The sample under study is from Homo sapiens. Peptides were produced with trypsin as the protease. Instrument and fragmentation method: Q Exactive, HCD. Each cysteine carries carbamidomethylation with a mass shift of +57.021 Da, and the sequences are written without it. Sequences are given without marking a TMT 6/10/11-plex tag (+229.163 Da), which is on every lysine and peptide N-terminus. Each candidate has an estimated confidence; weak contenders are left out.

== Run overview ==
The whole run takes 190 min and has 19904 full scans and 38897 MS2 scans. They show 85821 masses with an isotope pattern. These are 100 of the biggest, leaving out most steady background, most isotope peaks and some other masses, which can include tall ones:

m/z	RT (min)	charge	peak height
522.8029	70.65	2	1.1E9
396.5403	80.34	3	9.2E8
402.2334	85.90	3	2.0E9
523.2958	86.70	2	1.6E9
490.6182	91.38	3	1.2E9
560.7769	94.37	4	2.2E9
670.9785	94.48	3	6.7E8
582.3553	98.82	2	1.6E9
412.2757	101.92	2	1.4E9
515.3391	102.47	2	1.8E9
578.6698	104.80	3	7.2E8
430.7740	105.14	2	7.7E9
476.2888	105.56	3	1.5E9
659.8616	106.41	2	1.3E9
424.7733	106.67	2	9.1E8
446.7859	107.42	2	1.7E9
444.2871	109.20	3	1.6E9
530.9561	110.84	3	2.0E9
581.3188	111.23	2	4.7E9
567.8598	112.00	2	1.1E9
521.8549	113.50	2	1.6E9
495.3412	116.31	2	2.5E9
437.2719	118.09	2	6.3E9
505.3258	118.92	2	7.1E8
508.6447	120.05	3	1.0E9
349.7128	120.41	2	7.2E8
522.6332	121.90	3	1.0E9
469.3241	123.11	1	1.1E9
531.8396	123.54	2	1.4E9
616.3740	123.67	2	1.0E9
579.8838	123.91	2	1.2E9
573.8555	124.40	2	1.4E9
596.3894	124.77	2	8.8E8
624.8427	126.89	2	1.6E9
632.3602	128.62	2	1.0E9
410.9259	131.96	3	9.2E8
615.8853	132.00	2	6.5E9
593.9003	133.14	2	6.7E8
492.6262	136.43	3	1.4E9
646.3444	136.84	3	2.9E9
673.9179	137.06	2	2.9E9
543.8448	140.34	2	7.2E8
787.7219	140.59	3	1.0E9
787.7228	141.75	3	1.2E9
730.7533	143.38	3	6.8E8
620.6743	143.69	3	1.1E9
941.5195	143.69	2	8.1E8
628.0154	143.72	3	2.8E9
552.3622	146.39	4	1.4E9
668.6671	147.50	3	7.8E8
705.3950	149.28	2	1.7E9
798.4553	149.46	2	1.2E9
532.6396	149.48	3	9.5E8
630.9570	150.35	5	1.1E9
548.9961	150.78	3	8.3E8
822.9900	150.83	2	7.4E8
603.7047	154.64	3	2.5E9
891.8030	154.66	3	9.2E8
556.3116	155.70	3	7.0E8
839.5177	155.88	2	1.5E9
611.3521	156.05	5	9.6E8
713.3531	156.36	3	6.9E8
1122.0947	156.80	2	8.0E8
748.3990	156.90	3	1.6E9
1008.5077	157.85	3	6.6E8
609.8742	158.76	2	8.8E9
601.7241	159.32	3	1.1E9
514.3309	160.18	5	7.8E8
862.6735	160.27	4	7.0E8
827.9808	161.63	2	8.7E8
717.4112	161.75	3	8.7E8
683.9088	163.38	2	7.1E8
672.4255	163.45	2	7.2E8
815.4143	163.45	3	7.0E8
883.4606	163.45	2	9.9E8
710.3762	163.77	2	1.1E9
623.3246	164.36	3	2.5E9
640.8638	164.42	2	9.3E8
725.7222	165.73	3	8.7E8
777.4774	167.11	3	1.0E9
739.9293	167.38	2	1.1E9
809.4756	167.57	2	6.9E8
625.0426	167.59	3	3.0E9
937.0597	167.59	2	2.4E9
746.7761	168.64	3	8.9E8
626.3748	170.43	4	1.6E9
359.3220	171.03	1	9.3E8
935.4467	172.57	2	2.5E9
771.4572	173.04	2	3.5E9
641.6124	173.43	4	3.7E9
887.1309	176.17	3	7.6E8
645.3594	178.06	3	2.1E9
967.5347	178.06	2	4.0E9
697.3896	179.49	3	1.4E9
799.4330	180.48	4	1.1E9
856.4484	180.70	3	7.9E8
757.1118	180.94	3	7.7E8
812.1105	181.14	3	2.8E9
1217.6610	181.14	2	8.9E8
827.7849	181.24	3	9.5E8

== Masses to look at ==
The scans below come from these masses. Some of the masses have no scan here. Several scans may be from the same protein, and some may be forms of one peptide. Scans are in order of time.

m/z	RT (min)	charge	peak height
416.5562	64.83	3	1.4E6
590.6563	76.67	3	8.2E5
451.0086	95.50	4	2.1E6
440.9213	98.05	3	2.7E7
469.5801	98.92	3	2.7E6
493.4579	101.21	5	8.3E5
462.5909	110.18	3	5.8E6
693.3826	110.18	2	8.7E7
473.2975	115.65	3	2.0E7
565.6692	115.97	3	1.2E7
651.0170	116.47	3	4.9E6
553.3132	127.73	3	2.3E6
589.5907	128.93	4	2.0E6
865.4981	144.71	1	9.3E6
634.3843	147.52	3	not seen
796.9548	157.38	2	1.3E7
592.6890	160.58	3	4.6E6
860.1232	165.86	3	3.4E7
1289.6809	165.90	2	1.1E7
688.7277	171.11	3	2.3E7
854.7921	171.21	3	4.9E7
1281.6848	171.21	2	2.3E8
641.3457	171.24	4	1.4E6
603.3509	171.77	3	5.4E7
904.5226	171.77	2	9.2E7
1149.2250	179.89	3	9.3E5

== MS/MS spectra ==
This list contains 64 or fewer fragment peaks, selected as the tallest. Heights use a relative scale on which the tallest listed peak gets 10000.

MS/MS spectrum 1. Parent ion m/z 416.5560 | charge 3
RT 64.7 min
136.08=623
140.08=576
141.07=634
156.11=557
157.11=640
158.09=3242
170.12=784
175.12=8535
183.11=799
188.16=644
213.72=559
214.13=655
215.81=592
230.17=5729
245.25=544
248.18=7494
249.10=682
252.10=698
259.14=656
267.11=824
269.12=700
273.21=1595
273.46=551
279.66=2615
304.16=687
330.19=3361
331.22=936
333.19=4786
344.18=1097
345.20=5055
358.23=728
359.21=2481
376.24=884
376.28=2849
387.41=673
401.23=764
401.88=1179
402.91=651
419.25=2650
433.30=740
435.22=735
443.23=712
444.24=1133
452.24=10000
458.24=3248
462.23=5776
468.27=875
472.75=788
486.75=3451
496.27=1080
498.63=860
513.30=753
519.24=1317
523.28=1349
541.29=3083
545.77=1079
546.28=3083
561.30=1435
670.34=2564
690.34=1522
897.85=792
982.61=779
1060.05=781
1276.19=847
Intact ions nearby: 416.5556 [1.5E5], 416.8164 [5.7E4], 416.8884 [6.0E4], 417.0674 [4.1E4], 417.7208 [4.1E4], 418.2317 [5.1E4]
Suggested sequence: DGREVEGTR
Certainty: 99%
Also possible: none
What each peak is:
157.11  y1-H2O
158.09  y1-NH3
175.12  y1
214.13  GR internal
230.17  intact tag
259.14  y2-NH3
279.66  b3++
333.19  y3
344.18  b4++
345.20  b1
443.23  y8-H2O++
452.24  y8++
458.24  b6++
462.23  y4
486.75  b7++
541.29  b3-NH3
561.30  y5
670.34  b4-NH3
690.34  y6

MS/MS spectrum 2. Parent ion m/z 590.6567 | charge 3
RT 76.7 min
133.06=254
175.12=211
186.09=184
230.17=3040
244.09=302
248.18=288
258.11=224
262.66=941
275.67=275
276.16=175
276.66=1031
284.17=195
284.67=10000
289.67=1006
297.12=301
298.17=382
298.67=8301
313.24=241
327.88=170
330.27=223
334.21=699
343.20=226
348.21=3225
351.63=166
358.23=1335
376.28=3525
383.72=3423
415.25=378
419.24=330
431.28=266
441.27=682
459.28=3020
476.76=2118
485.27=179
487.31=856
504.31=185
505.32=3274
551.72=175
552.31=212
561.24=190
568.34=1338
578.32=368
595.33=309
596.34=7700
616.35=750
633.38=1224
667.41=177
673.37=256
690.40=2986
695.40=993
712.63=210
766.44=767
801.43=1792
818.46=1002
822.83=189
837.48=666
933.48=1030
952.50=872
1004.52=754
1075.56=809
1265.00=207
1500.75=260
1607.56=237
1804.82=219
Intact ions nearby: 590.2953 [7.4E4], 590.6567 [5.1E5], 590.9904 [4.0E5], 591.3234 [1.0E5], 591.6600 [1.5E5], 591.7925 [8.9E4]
Suggested sequence: QTHVAADQGQEK
Certainty: 99%
Also possible: none
What each peak is:
186.09  QG internal
230.17  intact tag
244.09  DQ internal
258.11  QE internal
289.67  b3-H2O++
298.67  b3++
348.21  b4++
358.23  b1
376.28  y1
383.72  b5++
419.24  b6++
431.28  a2
441.27  b2-H2O
459.28  b2
476.76  b7++
487.31  y2-H2O
505.32  y2
568.34  a3
578.32  b3-H2O
596.34  b3
616.35  y3-NH3
633.38  y3
667.41  a4
673.37  y4-NH3
690.40  y4
695.40  b4
766.44  b5
801.43  y5-NH3
818.46  y5
837.48  b6
933.48  y6
952.50  b7
1004.52  y7
1075.56  y8

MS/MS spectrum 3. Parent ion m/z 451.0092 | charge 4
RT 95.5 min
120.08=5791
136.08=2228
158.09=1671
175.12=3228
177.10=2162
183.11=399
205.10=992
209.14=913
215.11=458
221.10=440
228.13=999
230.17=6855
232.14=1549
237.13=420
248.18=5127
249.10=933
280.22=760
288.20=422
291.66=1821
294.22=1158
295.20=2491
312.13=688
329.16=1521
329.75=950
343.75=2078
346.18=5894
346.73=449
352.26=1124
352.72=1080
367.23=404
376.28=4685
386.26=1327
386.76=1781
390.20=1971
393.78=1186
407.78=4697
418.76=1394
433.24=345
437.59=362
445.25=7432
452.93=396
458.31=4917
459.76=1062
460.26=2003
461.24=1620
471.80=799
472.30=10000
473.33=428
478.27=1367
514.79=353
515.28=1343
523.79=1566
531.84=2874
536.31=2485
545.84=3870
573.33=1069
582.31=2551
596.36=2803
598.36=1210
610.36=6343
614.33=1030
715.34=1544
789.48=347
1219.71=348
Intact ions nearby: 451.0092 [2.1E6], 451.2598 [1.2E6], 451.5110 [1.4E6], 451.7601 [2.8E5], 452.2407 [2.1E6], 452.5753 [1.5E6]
Suggested sequence: KVQEFEHVNGR
Certainty: 99%
Also possible: none
What each peak is:
120.08  immonium F
158.09  y1-NH3
175.12  y1
209.14  HV-CO internal
215.11  y2-NH3
228.13  VQ internal
230.17  intact tag
232.14  y2
237.13  HV internal
291.66  y5++
294.22  b1++
329.16  y3-NH3
343.75  b2++
346.18  y3
407.78  b3++
445.25  y4
452.93  b7+++
472.30  b4++
545.84  b5++
582.31  y5
610.36  b6++
1219.71  b6

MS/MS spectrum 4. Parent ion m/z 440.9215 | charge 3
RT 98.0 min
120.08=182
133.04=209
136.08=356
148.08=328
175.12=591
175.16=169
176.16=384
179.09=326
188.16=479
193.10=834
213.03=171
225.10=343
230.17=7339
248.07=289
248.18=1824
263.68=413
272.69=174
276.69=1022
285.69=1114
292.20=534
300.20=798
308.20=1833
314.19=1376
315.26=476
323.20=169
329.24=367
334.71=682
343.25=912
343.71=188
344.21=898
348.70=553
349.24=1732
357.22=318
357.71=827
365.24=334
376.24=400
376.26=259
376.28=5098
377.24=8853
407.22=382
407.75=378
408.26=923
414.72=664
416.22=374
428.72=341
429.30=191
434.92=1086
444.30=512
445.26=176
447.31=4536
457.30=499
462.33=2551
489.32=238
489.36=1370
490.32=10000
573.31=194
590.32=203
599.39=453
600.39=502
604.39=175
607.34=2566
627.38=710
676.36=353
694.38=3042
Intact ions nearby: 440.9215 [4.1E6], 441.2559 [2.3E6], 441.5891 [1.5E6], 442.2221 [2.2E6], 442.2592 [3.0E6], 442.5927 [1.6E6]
Suggested sequence: FIHSCAK
Certainty: 99%
Also possible: none
What each peak is:
120.08  immonium F
133.04  immonium C(cam)
225.10  HS internal
230.17  intact tag
248.07  SC internal
314.19  b3++
348.70  b4-H2O++
349.24  a1
357.71  b4++
376.28  y1
377.24  b1
407.22  y5-H2O++
416.22  y5++
428.72  b5-H2O++
429.30  y2-H2O
434.92  precursor-H2O+++
447.31  y2
462.33  a2
490.32  b2
590.32  y3-NH3
599.39  a3
607.34  y3
627.38  b3
676.36  y4-H2O
694.38  y4

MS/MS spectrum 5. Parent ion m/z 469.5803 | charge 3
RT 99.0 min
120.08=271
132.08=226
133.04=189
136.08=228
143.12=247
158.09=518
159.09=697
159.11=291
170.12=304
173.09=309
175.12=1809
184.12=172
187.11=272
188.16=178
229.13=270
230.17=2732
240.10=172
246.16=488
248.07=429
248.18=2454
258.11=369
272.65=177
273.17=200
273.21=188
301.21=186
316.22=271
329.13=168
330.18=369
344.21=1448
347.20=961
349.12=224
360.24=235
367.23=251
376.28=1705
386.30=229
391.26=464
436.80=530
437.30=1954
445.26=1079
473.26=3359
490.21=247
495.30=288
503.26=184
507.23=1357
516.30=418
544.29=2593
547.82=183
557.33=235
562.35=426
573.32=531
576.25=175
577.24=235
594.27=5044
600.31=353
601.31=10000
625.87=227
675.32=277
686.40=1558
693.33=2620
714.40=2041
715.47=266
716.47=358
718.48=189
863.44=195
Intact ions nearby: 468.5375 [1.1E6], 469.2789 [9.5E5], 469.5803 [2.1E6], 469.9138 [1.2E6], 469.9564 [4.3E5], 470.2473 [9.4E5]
Suggested sequence: NEAGIVSCTAR
Certainty: 99%
Also possible: none
What each peak is:
133.04  immonium C(cam)
158.09  y1-NH3
159.11  VS-CO internal
173.09  TA internal
175.12  y1
187.11  VS internal
229.13  y2-NH3
230.17  intact tag
240.10  EAG-H2O internal
246.16  y2
248.07  SC internal
258.11  EAG internal
316.22  a1
330.18  y3-NH3
344.21  b1
347.20  y3
349.12  SCT internal
445.26  a2
473.26  b2
490.21  y4-NH3
507.23  y4
516.30  a3
544.29  b3
573.32  a4
576.25  y5-H2O
577.24  y5-NH3
594.27  y5
601.31  b4
675.32  y6-H2O
686.40  a5
693.33  y6
714.40  b5
863.44  y8

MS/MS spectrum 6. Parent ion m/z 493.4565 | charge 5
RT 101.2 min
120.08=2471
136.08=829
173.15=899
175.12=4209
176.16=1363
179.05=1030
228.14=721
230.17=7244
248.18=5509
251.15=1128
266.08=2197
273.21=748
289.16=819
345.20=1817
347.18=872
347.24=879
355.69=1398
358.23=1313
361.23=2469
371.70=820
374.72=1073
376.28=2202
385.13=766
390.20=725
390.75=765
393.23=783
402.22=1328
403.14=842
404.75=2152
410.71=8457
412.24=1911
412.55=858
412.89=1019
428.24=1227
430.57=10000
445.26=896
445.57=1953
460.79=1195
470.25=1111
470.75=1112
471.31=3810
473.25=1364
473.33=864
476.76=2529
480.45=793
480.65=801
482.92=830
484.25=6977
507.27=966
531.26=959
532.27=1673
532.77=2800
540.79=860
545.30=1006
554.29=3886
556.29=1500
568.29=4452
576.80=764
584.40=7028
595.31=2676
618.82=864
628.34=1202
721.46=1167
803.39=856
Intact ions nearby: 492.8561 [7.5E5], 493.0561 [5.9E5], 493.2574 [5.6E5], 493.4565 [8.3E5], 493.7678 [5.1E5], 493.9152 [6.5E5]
Suggested sequence: DGFRDFPAM[+15.9949]VQELHQGGRR selected as M+2
Certainty: 98%
Also possible: none
What each peak is:
120.08  immonium F
175.12  y1
230.17  intact tag
345.20  b1
347.18  y6-NH3++
355.69  y6++
402.22  b2
410.71  b5++
412.24  y7++
428.24  y4-NH3
445.26  y4
476.76  y8++
484.25  b6++
532.27  y9-NH3++
532.77  b7++
540.79  y9++
556.29  y5-NH3
568.29  b8++
803.39  b5-NH3

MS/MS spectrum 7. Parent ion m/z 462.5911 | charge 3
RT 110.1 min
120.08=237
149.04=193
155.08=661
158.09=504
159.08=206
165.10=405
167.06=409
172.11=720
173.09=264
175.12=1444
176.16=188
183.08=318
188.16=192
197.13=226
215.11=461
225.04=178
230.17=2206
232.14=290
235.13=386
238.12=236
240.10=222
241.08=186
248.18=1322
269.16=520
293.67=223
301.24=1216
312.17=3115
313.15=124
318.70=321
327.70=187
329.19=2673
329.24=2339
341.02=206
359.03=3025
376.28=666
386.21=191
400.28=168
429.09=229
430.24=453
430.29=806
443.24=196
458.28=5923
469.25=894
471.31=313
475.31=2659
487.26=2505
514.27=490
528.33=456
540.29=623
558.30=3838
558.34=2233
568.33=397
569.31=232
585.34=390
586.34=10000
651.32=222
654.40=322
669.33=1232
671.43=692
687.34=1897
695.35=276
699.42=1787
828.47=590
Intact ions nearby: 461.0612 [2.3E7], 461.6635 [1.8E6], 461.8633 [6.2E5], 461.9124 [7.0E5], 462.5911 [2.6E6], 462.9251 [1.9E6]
Suggested sequence: VEQIEAGTPGR
Certainty: 99%
Also possible: none
What each peak is:
155.08  PG internal
158.09  y1-NH3
159.08  GT internal
165.10  y3++
175.12  y1
215.11  y2-NH3
230.17  intact tag
232.14  y2
235.13  y5-H2O++
301.24  a1
312.17  y3-NH3
313.15  GTPG internal
329.19  y3
329.24  b1
430.24  y4
430.29  a2
458.28  b2
469.25  y5-H2O
487.26  y5
540.29  y6-H2O
558.30  y6
558.34  a3
568.33  b3-H2O
569.31  b3-NH3
586.34  b3
669.33  y7-H2O
671.43  a4
687.34  y7
699.42  b4
828.47  b5

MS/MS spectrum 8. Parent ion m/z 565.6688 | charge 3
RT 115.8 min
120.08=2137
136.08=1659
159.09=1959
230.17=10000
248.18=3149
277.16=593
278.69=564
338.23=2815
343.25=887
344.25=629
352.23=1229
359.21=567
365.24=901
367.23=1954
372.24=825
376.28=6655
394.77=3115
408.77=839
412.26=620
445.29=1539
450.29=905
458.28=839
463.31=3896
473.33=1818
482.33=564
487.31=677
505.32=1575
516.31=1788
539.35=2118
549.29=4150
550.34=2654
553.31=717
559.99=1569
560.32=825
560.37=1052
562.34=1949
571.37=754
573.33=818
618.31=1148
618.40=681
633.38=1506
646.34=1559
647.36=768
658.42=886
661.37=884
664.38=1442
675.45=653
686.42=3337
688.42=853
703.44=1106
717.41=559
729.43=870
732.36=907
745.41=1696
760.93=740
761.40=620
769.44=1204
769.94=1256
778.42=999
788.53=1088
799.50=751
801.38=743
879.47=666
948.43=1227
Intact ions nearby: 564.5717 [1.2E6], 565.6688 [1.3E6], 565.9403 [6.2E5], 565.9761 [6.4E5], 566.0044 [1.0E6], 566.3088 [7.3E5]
Suggested sequence: RLGFITNNSSK
Certainty: 99%
Also possible: none
What each peak is:
120.08  immonium F
230.17  intact tag
278.69  b3++
352.23  b4++
376.28  y1
408.77  b5++
445.29  y2-H2O
450.29  b6-H2O++
463.31  y2
482.33  b2-NH3
516.31  b7++
539.35  b3-NH3
550.34  y3
559.99  precursor-NH3+++
573.33  b8++
647.36  y4-NH3
664.38  y4
675.45  a4
686.42  b4-NH3
703.44  b4
761.40  y5-NH3
778.42  y5
799.50  b5-NH3
879.47  y6

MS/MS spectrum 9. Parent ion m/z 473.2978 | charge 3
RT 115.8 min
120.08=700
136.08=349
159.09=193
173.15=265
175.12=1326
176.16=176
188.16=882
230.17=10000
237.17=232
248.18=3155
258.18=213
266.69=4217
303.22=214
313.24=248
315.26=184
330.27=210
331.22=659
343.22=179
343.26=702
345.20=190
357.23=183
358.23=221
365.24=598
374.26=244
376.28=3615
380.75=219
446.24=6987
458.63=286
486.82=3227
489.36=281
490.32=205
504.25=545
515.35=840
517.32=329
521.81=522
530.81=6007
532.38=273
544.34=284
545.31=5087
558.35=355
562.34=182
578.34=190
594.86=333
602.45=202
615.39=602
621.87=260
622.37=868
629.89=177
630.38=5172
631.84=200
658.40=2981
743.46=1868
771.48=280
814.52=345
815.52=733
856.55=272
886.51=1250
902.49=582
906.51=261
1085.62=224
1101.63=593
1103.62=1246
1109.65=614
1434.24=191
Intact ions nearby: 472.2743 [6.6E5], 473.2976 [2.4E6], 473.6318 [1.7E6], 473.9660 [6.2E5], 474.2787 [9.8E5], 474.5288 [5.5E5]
Suggested sequence: TDVILDRK
Certainty: 99%
Also possible: none
What each peak is:
230.17  intact tag
258.18  y2-NH3++
266.69  y2++
303.22  a1
331.22  b1
376.28  y1
380.75  y4++
446.24  b2
486.82  y6++
515.35  y2-NH3
517.32  a3
521.81  b7++
532.38  y2
544.34  y7++
545.31  b3
630.38  y3-NH3
658.40  b4
743.46  y4-NH3
771.48  b5
856.55  y5-NH3
886.51  b6

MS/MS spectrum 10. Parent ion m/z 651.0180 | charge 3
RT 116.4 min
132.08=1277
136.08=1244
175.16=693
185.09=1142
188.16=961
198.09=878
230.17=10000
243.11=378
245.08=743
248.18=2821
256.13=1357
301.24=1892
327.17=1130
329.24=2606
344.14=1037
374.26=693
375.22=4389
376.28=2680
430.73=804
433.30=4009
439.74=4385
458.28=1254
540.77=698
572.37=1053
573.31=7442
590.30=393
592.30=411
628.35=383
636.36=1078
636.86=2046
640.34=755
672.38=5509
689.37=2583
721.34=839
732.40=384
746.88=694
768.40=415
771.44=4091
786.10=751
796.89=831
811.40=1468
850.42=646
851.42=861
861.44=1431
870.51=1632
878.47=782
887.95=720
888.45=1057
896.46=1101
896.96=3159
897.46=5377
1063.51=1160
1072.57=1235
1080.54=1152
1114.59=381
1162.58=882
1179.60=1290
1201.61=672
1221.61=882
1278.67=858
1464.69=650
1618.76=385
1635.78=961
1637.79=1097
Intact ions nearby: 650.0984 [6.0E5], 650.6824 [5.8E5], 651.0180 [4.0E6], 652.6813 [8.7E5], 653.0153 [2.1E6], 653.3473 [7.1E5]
Suggested sequence: VEDVVVSDECRGK selected as M+1
Certainty: 99%
Also possible: none
What each peak is:
230.17  intact tag
245.08  ED internal
301.24  a1
329.24  b1
344.14  EDV internal
375.22  y4++
376.28  y1
430.73  y5-H2O++
433.30  y2
439.74  y5++
458.28  b2
540.77  y7++
572.37  y3-NH3
573.31  b3
590.30  y8++
672.38  b4
689.37  y10++
732.40  y4-NH3
746.88  y11++
771.44  b5
811.40  y12++
861.44  y5-NH3
870.51  b6
878.47  y5
1063.51  y7-NH3
1072.57  b8
1080.54  y7
1162.58  y8-NH3
1179.60  y8
1201.61  b9
1278.67  y9

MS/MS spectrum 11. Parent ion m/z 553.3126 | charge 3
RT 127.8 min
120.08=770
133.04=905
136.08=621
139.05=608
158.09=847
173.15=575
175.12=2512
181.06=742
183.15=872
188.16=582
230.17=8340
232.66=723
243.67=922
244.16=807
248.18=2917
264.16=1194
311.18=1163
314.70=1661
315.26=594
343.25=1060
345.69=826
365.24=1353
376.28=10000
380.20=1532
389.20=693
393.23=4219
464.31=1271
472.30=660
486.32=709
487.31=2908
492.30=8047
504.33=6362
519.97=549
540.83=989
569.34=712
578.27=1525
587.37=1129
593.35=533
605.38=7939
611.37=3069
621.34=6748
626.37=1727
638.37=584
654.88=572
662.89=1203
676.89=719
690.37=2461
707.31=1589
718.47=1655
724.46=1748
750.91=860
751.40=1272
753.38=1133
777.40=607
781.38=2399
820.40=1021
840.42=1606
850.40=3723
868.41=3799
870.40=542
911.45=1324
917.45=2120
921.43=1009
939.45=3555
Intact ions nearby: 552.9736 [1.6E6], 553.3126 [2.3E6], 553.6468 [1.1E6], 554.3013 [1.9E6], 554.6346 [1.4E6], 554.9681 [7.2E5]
Suggested sequence: IERLPLEGNTMR
Certainty: 99%
Also possible: none
What each peak is:
158.09  y1-NH3
175.12  y1
230.17  intact tag
314.70  b3++
315.26  a1
343.25  b1
472.30  b2
540.83  b7++
569.34  b8++
578.27  y5
611.37  b3-NH3
626.37  b9++
676.89  b10++
707.31  y6
724.46  b4-NH3
820.40  y7
917.45  y8

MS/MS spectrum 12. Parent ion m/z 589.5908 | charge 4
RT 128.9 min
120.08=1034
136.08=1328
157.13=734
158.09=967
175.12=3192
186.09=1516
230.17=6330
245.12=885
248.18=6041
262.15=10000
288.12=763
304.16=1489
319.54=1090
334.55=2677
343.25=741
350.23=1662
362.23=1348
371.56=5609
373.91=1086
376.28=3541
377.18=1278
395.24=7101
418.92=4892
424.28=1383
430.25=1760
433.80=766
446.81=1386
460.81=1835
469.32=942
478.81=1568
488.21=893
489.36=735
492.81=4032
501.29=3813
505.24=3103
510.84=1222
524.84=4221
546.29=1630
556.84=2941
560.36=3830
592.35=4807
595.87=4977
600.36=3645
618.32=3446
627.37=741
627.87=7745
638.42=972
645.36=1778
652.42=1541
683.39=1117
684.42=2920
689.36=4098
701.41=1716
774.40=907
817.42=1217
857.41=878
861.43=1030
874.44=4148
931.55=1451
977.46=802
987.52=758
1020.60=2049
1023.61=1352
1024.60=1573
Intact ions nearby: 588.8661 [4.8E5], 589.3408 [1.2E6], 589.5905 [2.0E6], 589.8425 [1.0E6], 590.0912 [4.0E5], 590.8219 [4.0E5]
Suggested sequence: KLM[+15.9949]HQAALLGQALQDSR selected as M+1
Certainty: 98%
Also possible: none
What each peak is:
158.09  y1-NH3
175.12  y1
186.09  GQ internal
230.17  intact tag
245.12  y2-NH3
262.15  y2
371.56  b5+++
377.18  y3
395.24  b6+++
418.92  b7+++
424.28  b3++
488.21  y4-NH3
492.81  b4++
505.24  y4
556.84  b5++
592.35  b6++
618.32  y5
627.87  b7++
684.42  b8++
689.36  y6
817.42  y7
857.41  y8-NH3
874.44  y8
987.52  y9

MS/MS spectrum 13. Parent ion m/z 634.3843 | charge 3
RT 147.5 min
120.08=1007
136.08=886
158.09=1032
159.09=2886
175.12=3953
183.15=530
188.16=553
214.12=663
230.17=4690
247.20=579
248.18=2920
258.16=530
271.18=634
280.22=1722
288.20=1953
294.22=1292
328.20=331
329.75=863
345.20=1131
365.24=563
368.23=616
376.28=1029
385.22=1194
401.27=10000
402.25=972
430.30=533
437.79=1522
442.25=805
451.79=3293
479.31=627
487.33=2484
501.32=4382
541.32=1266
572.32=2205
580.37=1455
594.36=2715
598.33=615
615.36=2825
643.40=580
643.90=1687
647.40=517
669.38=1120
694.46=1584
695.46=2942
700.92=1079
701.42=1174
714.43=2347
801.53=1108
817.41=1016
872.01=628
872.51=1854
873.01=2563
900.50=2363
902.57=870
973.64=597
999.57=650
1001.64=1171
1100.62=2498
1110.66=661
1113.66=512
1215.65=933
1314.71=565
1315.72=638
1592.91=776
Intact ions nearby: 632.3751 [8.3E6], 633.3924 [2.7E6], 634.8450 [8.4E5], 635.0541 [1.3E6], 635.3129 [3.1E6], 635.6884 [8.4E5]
Suggested sequence: KVDTVWVNVGGLR
Certainty: 99%
Also possible: none
What each peak is:
158.09  y1-NH3
159.09  immonium W
175.12  y1
214.12  VN internal
230.17  intact tag
271.18  y2-NH3
288.20  y2
294.22  b1++
328.20  y3-NH3
385.22  y4-NH3
401.27  b3++
402.25  y4
451.79  b4++
594.36  b6++
598.33  y6-NH3
615.36  y6
643.90  b7++
700.92  b8++
701.42  b8++ M+1
714.43  y7
801.53  b3
900.50  y8
902.57  b4
973.64  a5
999.57  y9
1001.64  b5
1100.62  y10
1215.65  y11
1314.71  y12
1315.72  y12 M+1

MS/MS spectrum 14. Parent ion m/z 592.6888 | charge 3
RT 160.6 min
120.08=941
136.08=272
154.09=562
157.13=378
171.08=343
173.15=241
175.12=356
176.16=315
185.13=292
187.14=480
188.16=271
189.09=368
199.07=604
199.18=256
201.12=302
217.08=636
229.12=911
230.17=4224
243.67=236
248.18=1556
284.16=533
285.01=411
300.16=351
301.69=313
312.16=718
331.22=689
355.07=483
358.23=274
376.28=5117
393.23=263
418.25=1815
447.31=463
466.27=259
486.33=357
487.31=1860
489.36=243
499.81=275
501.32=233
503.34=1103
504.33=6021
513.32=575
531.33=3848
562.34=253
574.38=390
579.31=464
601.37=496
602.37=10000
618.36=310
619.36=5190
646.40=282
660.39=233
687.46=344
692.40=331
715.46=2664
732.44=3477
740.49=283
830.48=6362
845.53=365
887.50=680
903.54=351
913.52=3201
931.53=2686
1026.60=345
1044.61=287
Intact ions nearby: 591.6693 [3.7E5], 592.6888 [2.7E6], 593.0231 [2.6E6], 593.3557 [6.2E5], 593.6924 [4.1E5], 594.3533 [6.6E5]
Suggested sequence: TSIAIDTIIN[+0.9840]QK
Certainty: 99%
Also possible: none
What each peak is:
157.13  IA-CO internal
185.13  IA internal
189.09  DT-CO internal
199.07  DT-H2O internal
201.12  SI internal
217.08  DT internal
229.12  ID internal
230.17  intact tag
300.16  AID internal
331.22  b1
376.28  y1
418.25  b2
486.33  y2-H2O
487.31  y2-NH3
503.34  a3
504.33  y2
513.32  b3-H2O
531.33  b3
574.38  a4
602.37  b4
619.36  y3
687.46  a5
715.46  b5
732.44  y4
830.48  b6
845.53  y5
903.54  a7
913.52  b7-H2O
931.53  b7
1026.60  b8-H2O
1044.61  b8

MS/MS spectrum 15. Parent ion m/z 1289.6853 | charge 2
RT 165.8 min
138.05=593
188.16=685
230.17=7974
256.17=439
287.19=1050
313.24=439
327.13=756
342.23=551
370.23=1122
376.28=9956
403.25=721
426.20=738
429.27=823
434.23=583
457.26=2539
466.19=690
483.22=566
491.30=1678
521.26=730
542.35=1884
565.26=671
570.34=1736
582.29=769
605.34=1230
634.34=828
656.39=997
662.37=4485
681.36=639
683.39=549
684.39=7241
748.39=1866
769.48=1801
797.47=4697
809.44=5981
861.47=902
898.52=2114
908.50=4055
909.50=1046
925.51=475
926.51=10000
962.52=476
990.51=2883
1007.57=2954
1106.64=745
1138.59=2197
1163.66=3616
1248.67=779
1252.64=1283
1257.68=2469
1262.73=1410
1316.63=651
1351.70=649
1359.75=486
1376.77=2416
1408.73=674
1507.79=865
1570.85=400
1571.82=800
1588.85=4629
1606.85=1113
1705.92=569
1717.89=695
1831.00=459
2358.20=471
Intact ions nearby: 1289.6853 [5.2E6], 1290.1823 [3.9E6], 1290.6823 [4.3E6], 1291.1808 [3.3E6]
Suggested sequence: GM[+15.9949]SLNLEPDNVGVVVFGNDK
Certainty: 99%
Also possible: none
What each peak is:
230.17  intact tag
256.17  VGV internal
287.19  b1
327.13  PDN internal
370.23  b2-CH4SO
376.28  y1
426.20  PDNV internal
434.23  b2
457.26  b3-CH4SO
483.22  PDNVG internal
491.30  y2
521.26  b3
570.34  b4-CH4SO
582.29  PDNVGV internal
605.34  y3
634.34  b4
662.37  y4
684.39  b5-CH4SO
748.39  b5
797.47  b6-CH4SO
809.44  y5
861.47  b6
908.50  y6
926.51  b7-CH4SO
962.52  a7
990.51  b7
1007.57  y7
1106.64  y8
1138.59  b9-CH4SO
1163.66  y9
1252.64  b10-CH4SO
1257.68  precursor-CH4SO++
1262.73  y10
1316.63  b10
1351.70  b11-CH4SO
1359.75  y11-NH3
1376.77  y11
1408.73  b12-CH4SO
1507.79  b13-CH4SO
1570.85  y13-H2O
1588.85  y13
1606.85  b14-CH4SO
1705.92  b15-CH4SO
1717.89  y14

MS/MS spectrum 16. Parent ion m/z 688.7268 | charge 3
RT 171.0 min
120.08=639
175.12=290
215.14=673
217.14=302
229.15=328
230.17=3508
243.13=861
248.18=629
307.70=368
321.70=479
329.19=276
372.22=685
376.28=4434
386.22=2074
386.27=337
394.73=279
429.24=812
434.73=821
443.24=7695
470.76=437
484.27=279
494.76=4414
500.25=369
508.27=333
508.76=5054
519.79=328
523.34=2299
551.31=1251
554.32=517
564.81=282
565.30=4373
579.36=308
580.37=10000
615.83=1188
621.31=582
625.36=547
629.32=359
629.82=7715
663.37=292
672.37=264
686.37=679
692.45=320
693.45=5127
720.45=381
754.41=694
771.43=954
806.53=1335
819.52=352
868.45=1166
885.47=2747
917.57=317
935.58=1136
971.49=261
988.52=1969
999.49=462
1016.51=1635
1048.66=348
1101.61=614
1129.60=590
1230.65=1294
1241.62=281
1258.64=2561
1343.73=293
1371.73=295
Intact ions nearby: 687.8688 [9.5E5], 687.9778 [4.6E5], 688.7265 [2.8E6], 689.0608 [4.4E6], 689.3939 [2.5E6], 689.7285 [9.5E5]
Suggested sequence: RNAAENMLEILGFK
Certainty: 99%
Also possible: none
What each peak is:
120.08  immonium F
215.14  LE-CO internal
230.17  intact tag
243.13  LE internal
321.70  b4++
376.28  y1
386.22  b5++
386.27  b1
434.73  b6-NH3++
443.24  b6++
500.25  b7-NH3++
508.76  b7++
523.34  y2
554.32  b3-NH3
565.30  b8++
580.37  y3
621.31  b9-NH3++
625.36  b4-NH3
629.82  b9++
686.37  b10++
693.45  y4
754.41  b5-NH3
771.43  b5
806.53  y5
868.45  b6-NH3
885.47  b6
917.57  y6-H2O
935.58  y6
988.52  a7
999.49  b7-NH3
1016.51  b7
1048.66  y7
1101.61  a8
1129.60  b8
1230.65  a9
1241.62  b9-NH3
1258.64  b9
1343.73  a10
1371.73  b10

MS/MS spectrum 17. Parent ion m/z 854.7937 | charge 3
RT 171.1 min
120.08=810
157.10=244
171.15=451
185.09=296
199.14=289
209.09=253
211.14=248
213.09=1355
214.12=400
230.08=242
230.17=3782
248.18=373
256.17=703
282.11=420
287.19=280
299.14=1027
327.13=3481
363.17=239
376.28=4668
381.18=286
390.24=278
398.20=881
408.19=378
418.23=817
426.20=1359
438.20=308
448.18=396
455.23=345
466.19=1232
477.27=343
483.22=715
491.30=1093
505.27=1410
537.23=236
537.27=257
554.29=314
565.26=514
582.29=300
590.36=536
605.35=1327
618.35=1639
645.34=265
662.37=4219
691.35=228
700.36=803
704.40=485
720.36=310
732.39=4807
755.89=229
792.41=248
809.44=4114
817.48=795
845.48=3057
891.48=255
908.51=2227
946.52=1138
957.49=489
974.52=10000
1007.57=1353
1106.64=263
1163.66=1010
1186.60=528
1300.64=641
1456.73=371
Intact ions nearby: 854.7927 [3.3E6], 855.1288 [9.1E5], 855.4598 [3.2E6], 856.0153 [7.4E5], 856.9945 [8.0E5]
Compared with scan 15, this peptide measures about 16.00 Da lighter. Shared peaks include that scan's y2, y3, y4, y5, y6, y7, y8 and y9. Shifted by that mass: scan 15's b2 to 418.23, b3 to 505.27, b4 to 618.35, b5 to 732.39, b6 to 845.48.
Suggested sequence: GMSLNLEPDNVGVVVFGNDK
Certainty: 99%
Also possible: none
What each peak is:
120.08  immonium F
157.10  VG internal
171.15  VV-CO internal
185.09  PD-CO internal
199.14  VV internal
213.09  PD internal
214.12  NV internal
230.08  DN internal
230.17  intact tag
256.17  VGV internal
287.19  b1
327.13  PDN internal
376.28  y1
390.24  a2
418.23  b2
426.20  PDNV internal
477.27  a3
483.22  PDNVG internal
491.30  y2
505.27  b3
582.29  PDNVGV internal
590.36  a4
605.35  y3
618.35  b4
645.34  y4-NH3
662.37  y4
704.40  a5
732.39  b5
792.41  y5-NH3
809.44  y5
817.48  a6
845.48  b6
891.48  y6-NH3
908.51  y6
946.52  a7
957.49  b7-NH3
974.52  b7
1007.57  y7
1106.64  y8
1163.66  y9
1186.60  b9
1300.64  b10
1456.73  b12

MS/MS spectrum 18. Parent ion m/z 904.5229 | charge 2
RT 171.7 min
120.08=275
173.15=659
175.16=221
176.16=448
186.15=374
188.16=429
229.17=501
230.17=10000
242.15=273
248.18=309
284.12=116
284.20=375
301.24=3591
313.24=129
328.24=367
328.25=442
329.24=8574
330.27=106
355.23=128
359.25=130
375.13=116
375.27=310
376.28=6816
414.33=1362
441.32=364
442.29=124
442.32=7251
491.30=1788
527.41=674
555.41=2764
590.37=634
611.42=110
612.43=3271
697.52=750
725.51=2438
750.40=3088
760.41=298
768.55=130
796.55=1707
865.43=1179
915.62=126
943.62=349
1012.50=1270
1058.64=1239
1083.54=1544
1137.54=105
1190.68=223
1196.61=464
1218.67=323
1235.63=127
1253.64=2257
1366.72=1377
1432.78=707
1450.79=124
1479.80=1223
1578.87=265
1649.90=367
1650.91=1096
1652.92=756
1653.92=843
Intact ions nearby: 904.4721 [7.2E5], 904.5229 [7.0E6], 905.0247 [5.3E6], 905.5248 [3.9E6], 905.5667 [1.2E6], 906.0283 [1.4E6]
Suggested sequence: VIIGLAFDCVDK
Certainty: 99%
Also possible: none
What each peak is:
120.08  immonium F
230.17  intact tag
242.15  GLA internal
284.20  IIG internal
301.24  a1
329.24  b1
355.23  IGLA internal
359.25  y1-NH3
375.13  DCV internal
376.28  y1
414.33  a2
442.32  b2
491.30  y2
527.41  a3
555.41  b3
590.37  y3
612.43  b4
697.52  a5
725.51  b5
750.40  y4
768.55  a6
796.55  b6
865.43  y5
915.62  a7
943.62  b7
1012.50  y6
1058.64  b8
1083.54  y7
1190.68  a9
1196.61  y8
1218.67  b9
1235.63  y9-H2O
1253.64  y9
1366.72  y10
1432.78  b11
1479.80  y11

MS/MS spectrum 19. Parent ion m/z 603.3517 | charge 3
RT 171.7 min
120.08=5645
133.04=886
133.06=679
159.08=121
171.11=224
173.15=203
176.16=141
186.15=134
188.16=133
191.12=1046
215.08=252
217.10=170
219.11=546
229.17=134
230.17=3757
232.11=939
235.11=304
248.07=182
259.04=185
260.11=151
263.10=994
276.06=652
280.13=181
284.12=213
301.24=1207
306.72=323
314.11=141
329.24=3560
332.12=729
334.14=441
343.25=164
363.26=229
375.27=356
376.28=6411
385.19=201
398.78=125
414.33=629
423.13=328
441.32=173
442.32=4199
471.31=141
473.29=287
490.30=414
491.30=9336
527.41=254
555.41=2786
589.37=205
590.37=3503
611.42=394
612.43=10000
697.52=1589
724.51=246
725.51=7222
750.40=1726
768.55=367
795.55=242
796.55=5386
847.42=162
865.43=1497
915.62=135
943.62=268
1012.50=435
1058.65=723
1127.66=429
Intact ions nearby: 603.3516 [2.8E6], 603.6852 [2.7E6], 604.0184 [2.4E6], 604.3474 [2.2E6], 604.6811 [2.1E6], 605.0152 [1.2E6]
Same neutral mass as scan 18, at another charge and at about the same time. Shared peaks include scan 18's b7, b8, y1, y2, y3, y4, y5 and y6.
Suggested sequence: VIIGLAFDCVDK
Certainty: 99%
Also possible: none
What each peak is:
120.08  immonium F
133.04  immonium C(cam)
171.11  IG internal
191.12  AF-CO internal
219.11  AF internal
230.17  intact tag
232.11  CV-CO internal
235.11  FD-CO internal
248.07  DC-CO internal
260.11  CV internal
263.10  FD internal
276.06  DC internal
301.24  a1
329.24  b1
334.14  AFD internal
376.28  y1
414.33  a2
423.13  FDC internal
442.32  b2
473.29  y2-H2O
491.30  y2
527.41  a3
555.41  b3
590.37  y3
612.43  b4
697.52  a5
725.51  b5
750.40  y4
768.55  a6
796.55  b6
847.42  y5-H2O
865.43  y5
915.62  a7
943.62  b7
1012.50  y6
1058.65  b8

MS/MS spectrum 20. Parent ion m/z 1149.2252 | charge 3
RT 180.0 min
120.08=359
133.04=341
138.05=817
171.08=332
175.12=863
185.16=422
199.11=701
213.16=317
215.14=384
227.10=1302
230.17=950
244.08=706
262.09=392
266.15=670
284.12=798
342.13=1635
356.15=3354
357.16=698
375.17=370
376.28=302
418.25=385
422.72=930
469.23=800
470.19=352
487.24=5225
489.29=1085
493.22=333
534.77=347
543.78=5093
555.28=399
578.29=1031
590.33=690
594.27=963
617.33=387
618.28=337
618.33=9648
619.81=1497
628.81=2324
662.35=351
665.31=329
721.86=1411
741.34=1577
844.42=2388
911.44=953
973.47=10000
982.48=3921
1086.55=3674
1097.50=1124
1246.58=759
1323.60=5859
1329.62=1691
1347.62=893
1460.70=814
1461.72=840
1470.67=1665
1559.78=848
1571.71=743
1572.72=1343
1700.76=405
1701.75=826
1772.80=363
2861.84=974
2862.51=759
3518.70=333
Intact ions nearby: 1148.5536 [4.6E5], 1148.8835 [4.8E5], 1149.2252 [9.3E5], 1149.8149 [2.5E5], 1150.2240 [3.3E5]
Suggested sequence: STAEPEEICTLVIAETFPEDAGIFTCSAR selected as M+2
Certainty: 99%
Also possible: none
What each peak is:
120.08  immonium F
133.04  immonium C(cam)
175.12  y1
185.16  LV-CO internal
199.11  EP-CO internal
213.16  LV internal
215.14  TL internal
227.10  EP internal
230.17  intact tag
244.08  CT-H2O internal
262.09  CT internal
342.13  PED internal
356.15  EPE internal
357.16  ICT-H2O internal
375.17  ICT internal
418.25  b2
469.23  PEEI internal
470.19  PEDAG internal
489.29  b3
493.22  y4
590.33  a4
594.27  y5
618.33  b4
741.34  y6
844.42  b6
911.44  y8
973.47  b7
982.48  y9
1086.55  b8
1097.50  y10
1246.58  b9
1323.60  y12
1329.62  b10-H2O
1347.62  b10
1460.70  b11
1461.72  b11 M+1
1470.67  y13
1559.78  b12
1571.71  y14
1572.72  y14 M+1
1700.76  y15
1701.75  y15 M+1

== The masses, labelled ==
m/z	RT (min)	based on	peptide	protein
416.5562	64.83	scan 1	DGREVEGTR	NID1
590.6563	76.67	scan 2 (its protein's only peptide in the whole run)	QTHVAADQGQEK	RREB1 (rests on one peptide)
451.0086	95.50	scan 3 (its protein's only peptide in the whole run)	KVQEFEHVNGR	CHD4 (rests on one peptide)
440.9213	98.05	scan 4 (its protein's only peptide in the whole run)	FIHSCAK	GNPNAT1 (rests on one peptide)
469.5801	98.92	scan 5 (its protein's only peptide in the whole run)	NEAGIVSCTAR	PALLD (or a close relative) (rests on one peptide)
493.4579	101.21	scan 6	DGFRDFPAM[+15.9949]VQELHQGGRR selected as M+2	GAA
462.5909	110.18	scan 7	VEQIEAGTPGR	TXNRD1
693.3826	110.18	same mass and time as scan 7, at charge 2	VEQIEAGTPGR	TXNRD1
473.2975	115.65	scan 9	TDVILDRK	NMES1
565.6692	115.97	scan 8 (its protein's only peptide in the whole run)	RLGFITNNSSK	PGP (rests on one peptide)
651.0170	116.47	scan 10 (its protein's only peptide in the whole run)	VEDVVVSDECRGK selected as M+1	GNPNAT1 (rests on one peptide)
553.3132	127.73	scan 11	IERLPLEGNTMR	NID1
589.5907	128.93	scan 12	KLM[+15.9949]HQAALLGQALQDSR selected as M+1	TXNRD1
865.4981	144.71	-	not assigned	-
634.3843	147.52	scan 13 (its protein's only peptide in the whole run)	KVDTVWVNVGGLR	THUMPD3 (rests on one peptide)
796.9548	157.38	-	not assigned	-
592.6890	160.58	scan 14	TSIAIDTIIN[+0.9840]QK	ATP5F1A
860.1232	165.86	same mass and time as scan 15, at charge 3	GM[+15.9949]SLNLEPDNVGVVVFGNDK	ATP5F1A
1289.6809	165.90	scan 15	GM[+15.9949]SLNLEPDNVGVVVFGNDK	ATP5F1A
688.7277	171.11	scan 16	RNAAENMLEILGFK	STAU1
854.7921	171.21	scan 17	GMSLNLEPDNVGVVVFGNDK	ATP5F1A
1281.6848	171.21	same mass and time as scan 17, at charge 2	GMSLNLEPDNVGVVVFGNDK	ATP5F1A
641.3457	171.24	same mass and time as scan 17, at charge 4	GMSLNLEPDNVGVVVFGNDK	ATP5F1A
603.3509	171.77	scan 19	VIIGLAFDCVDK	NID1
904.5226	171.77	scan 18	VIIGLAFDCVDK	NID1
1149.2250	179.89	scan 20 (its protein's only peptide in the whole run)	STAEPEEICTLVIAETFPEDAGIFTCSAR selected as M+2	PALLD (rests on one peptide)

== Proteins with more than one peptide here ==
- Scans 1, 11, 18 and 19: 3 peptides of Nidogen-1 (NID1, P14543). These scans cover residues 902-910, 954-965 and 979-990 of its 1247 residues.
- Scans 4 and 10: 2 peptides of Glucosamine 6-phosphate N-acetyltransferase (GNPNAT1, Q96EK6). These scans cover residues 109-115 and 119-131 of its 184 residues.
- Scans 5 and 20: 2 peptides of Palladin (PALLD, Q8WX93). These scans cover residues 496-524 and 1312-1322 of its 1383 residues. 1 of the peptides could also come from a close relative.
- Scans 7 and 12: 2 peptides of Thioredoxin reductase 1, cytoplasmic (TXNRD1, Q16881). These scans cover residues 218-234 and 406-416 of its 649 residues.
- Scans 14, 15 and 17: 2 peptides of ATP synthase F(1) complex subunit alpha, mitochondrial (ATP5F1A, P25705). These scans cover residues 104-123 and 219-230 of its 553 residues.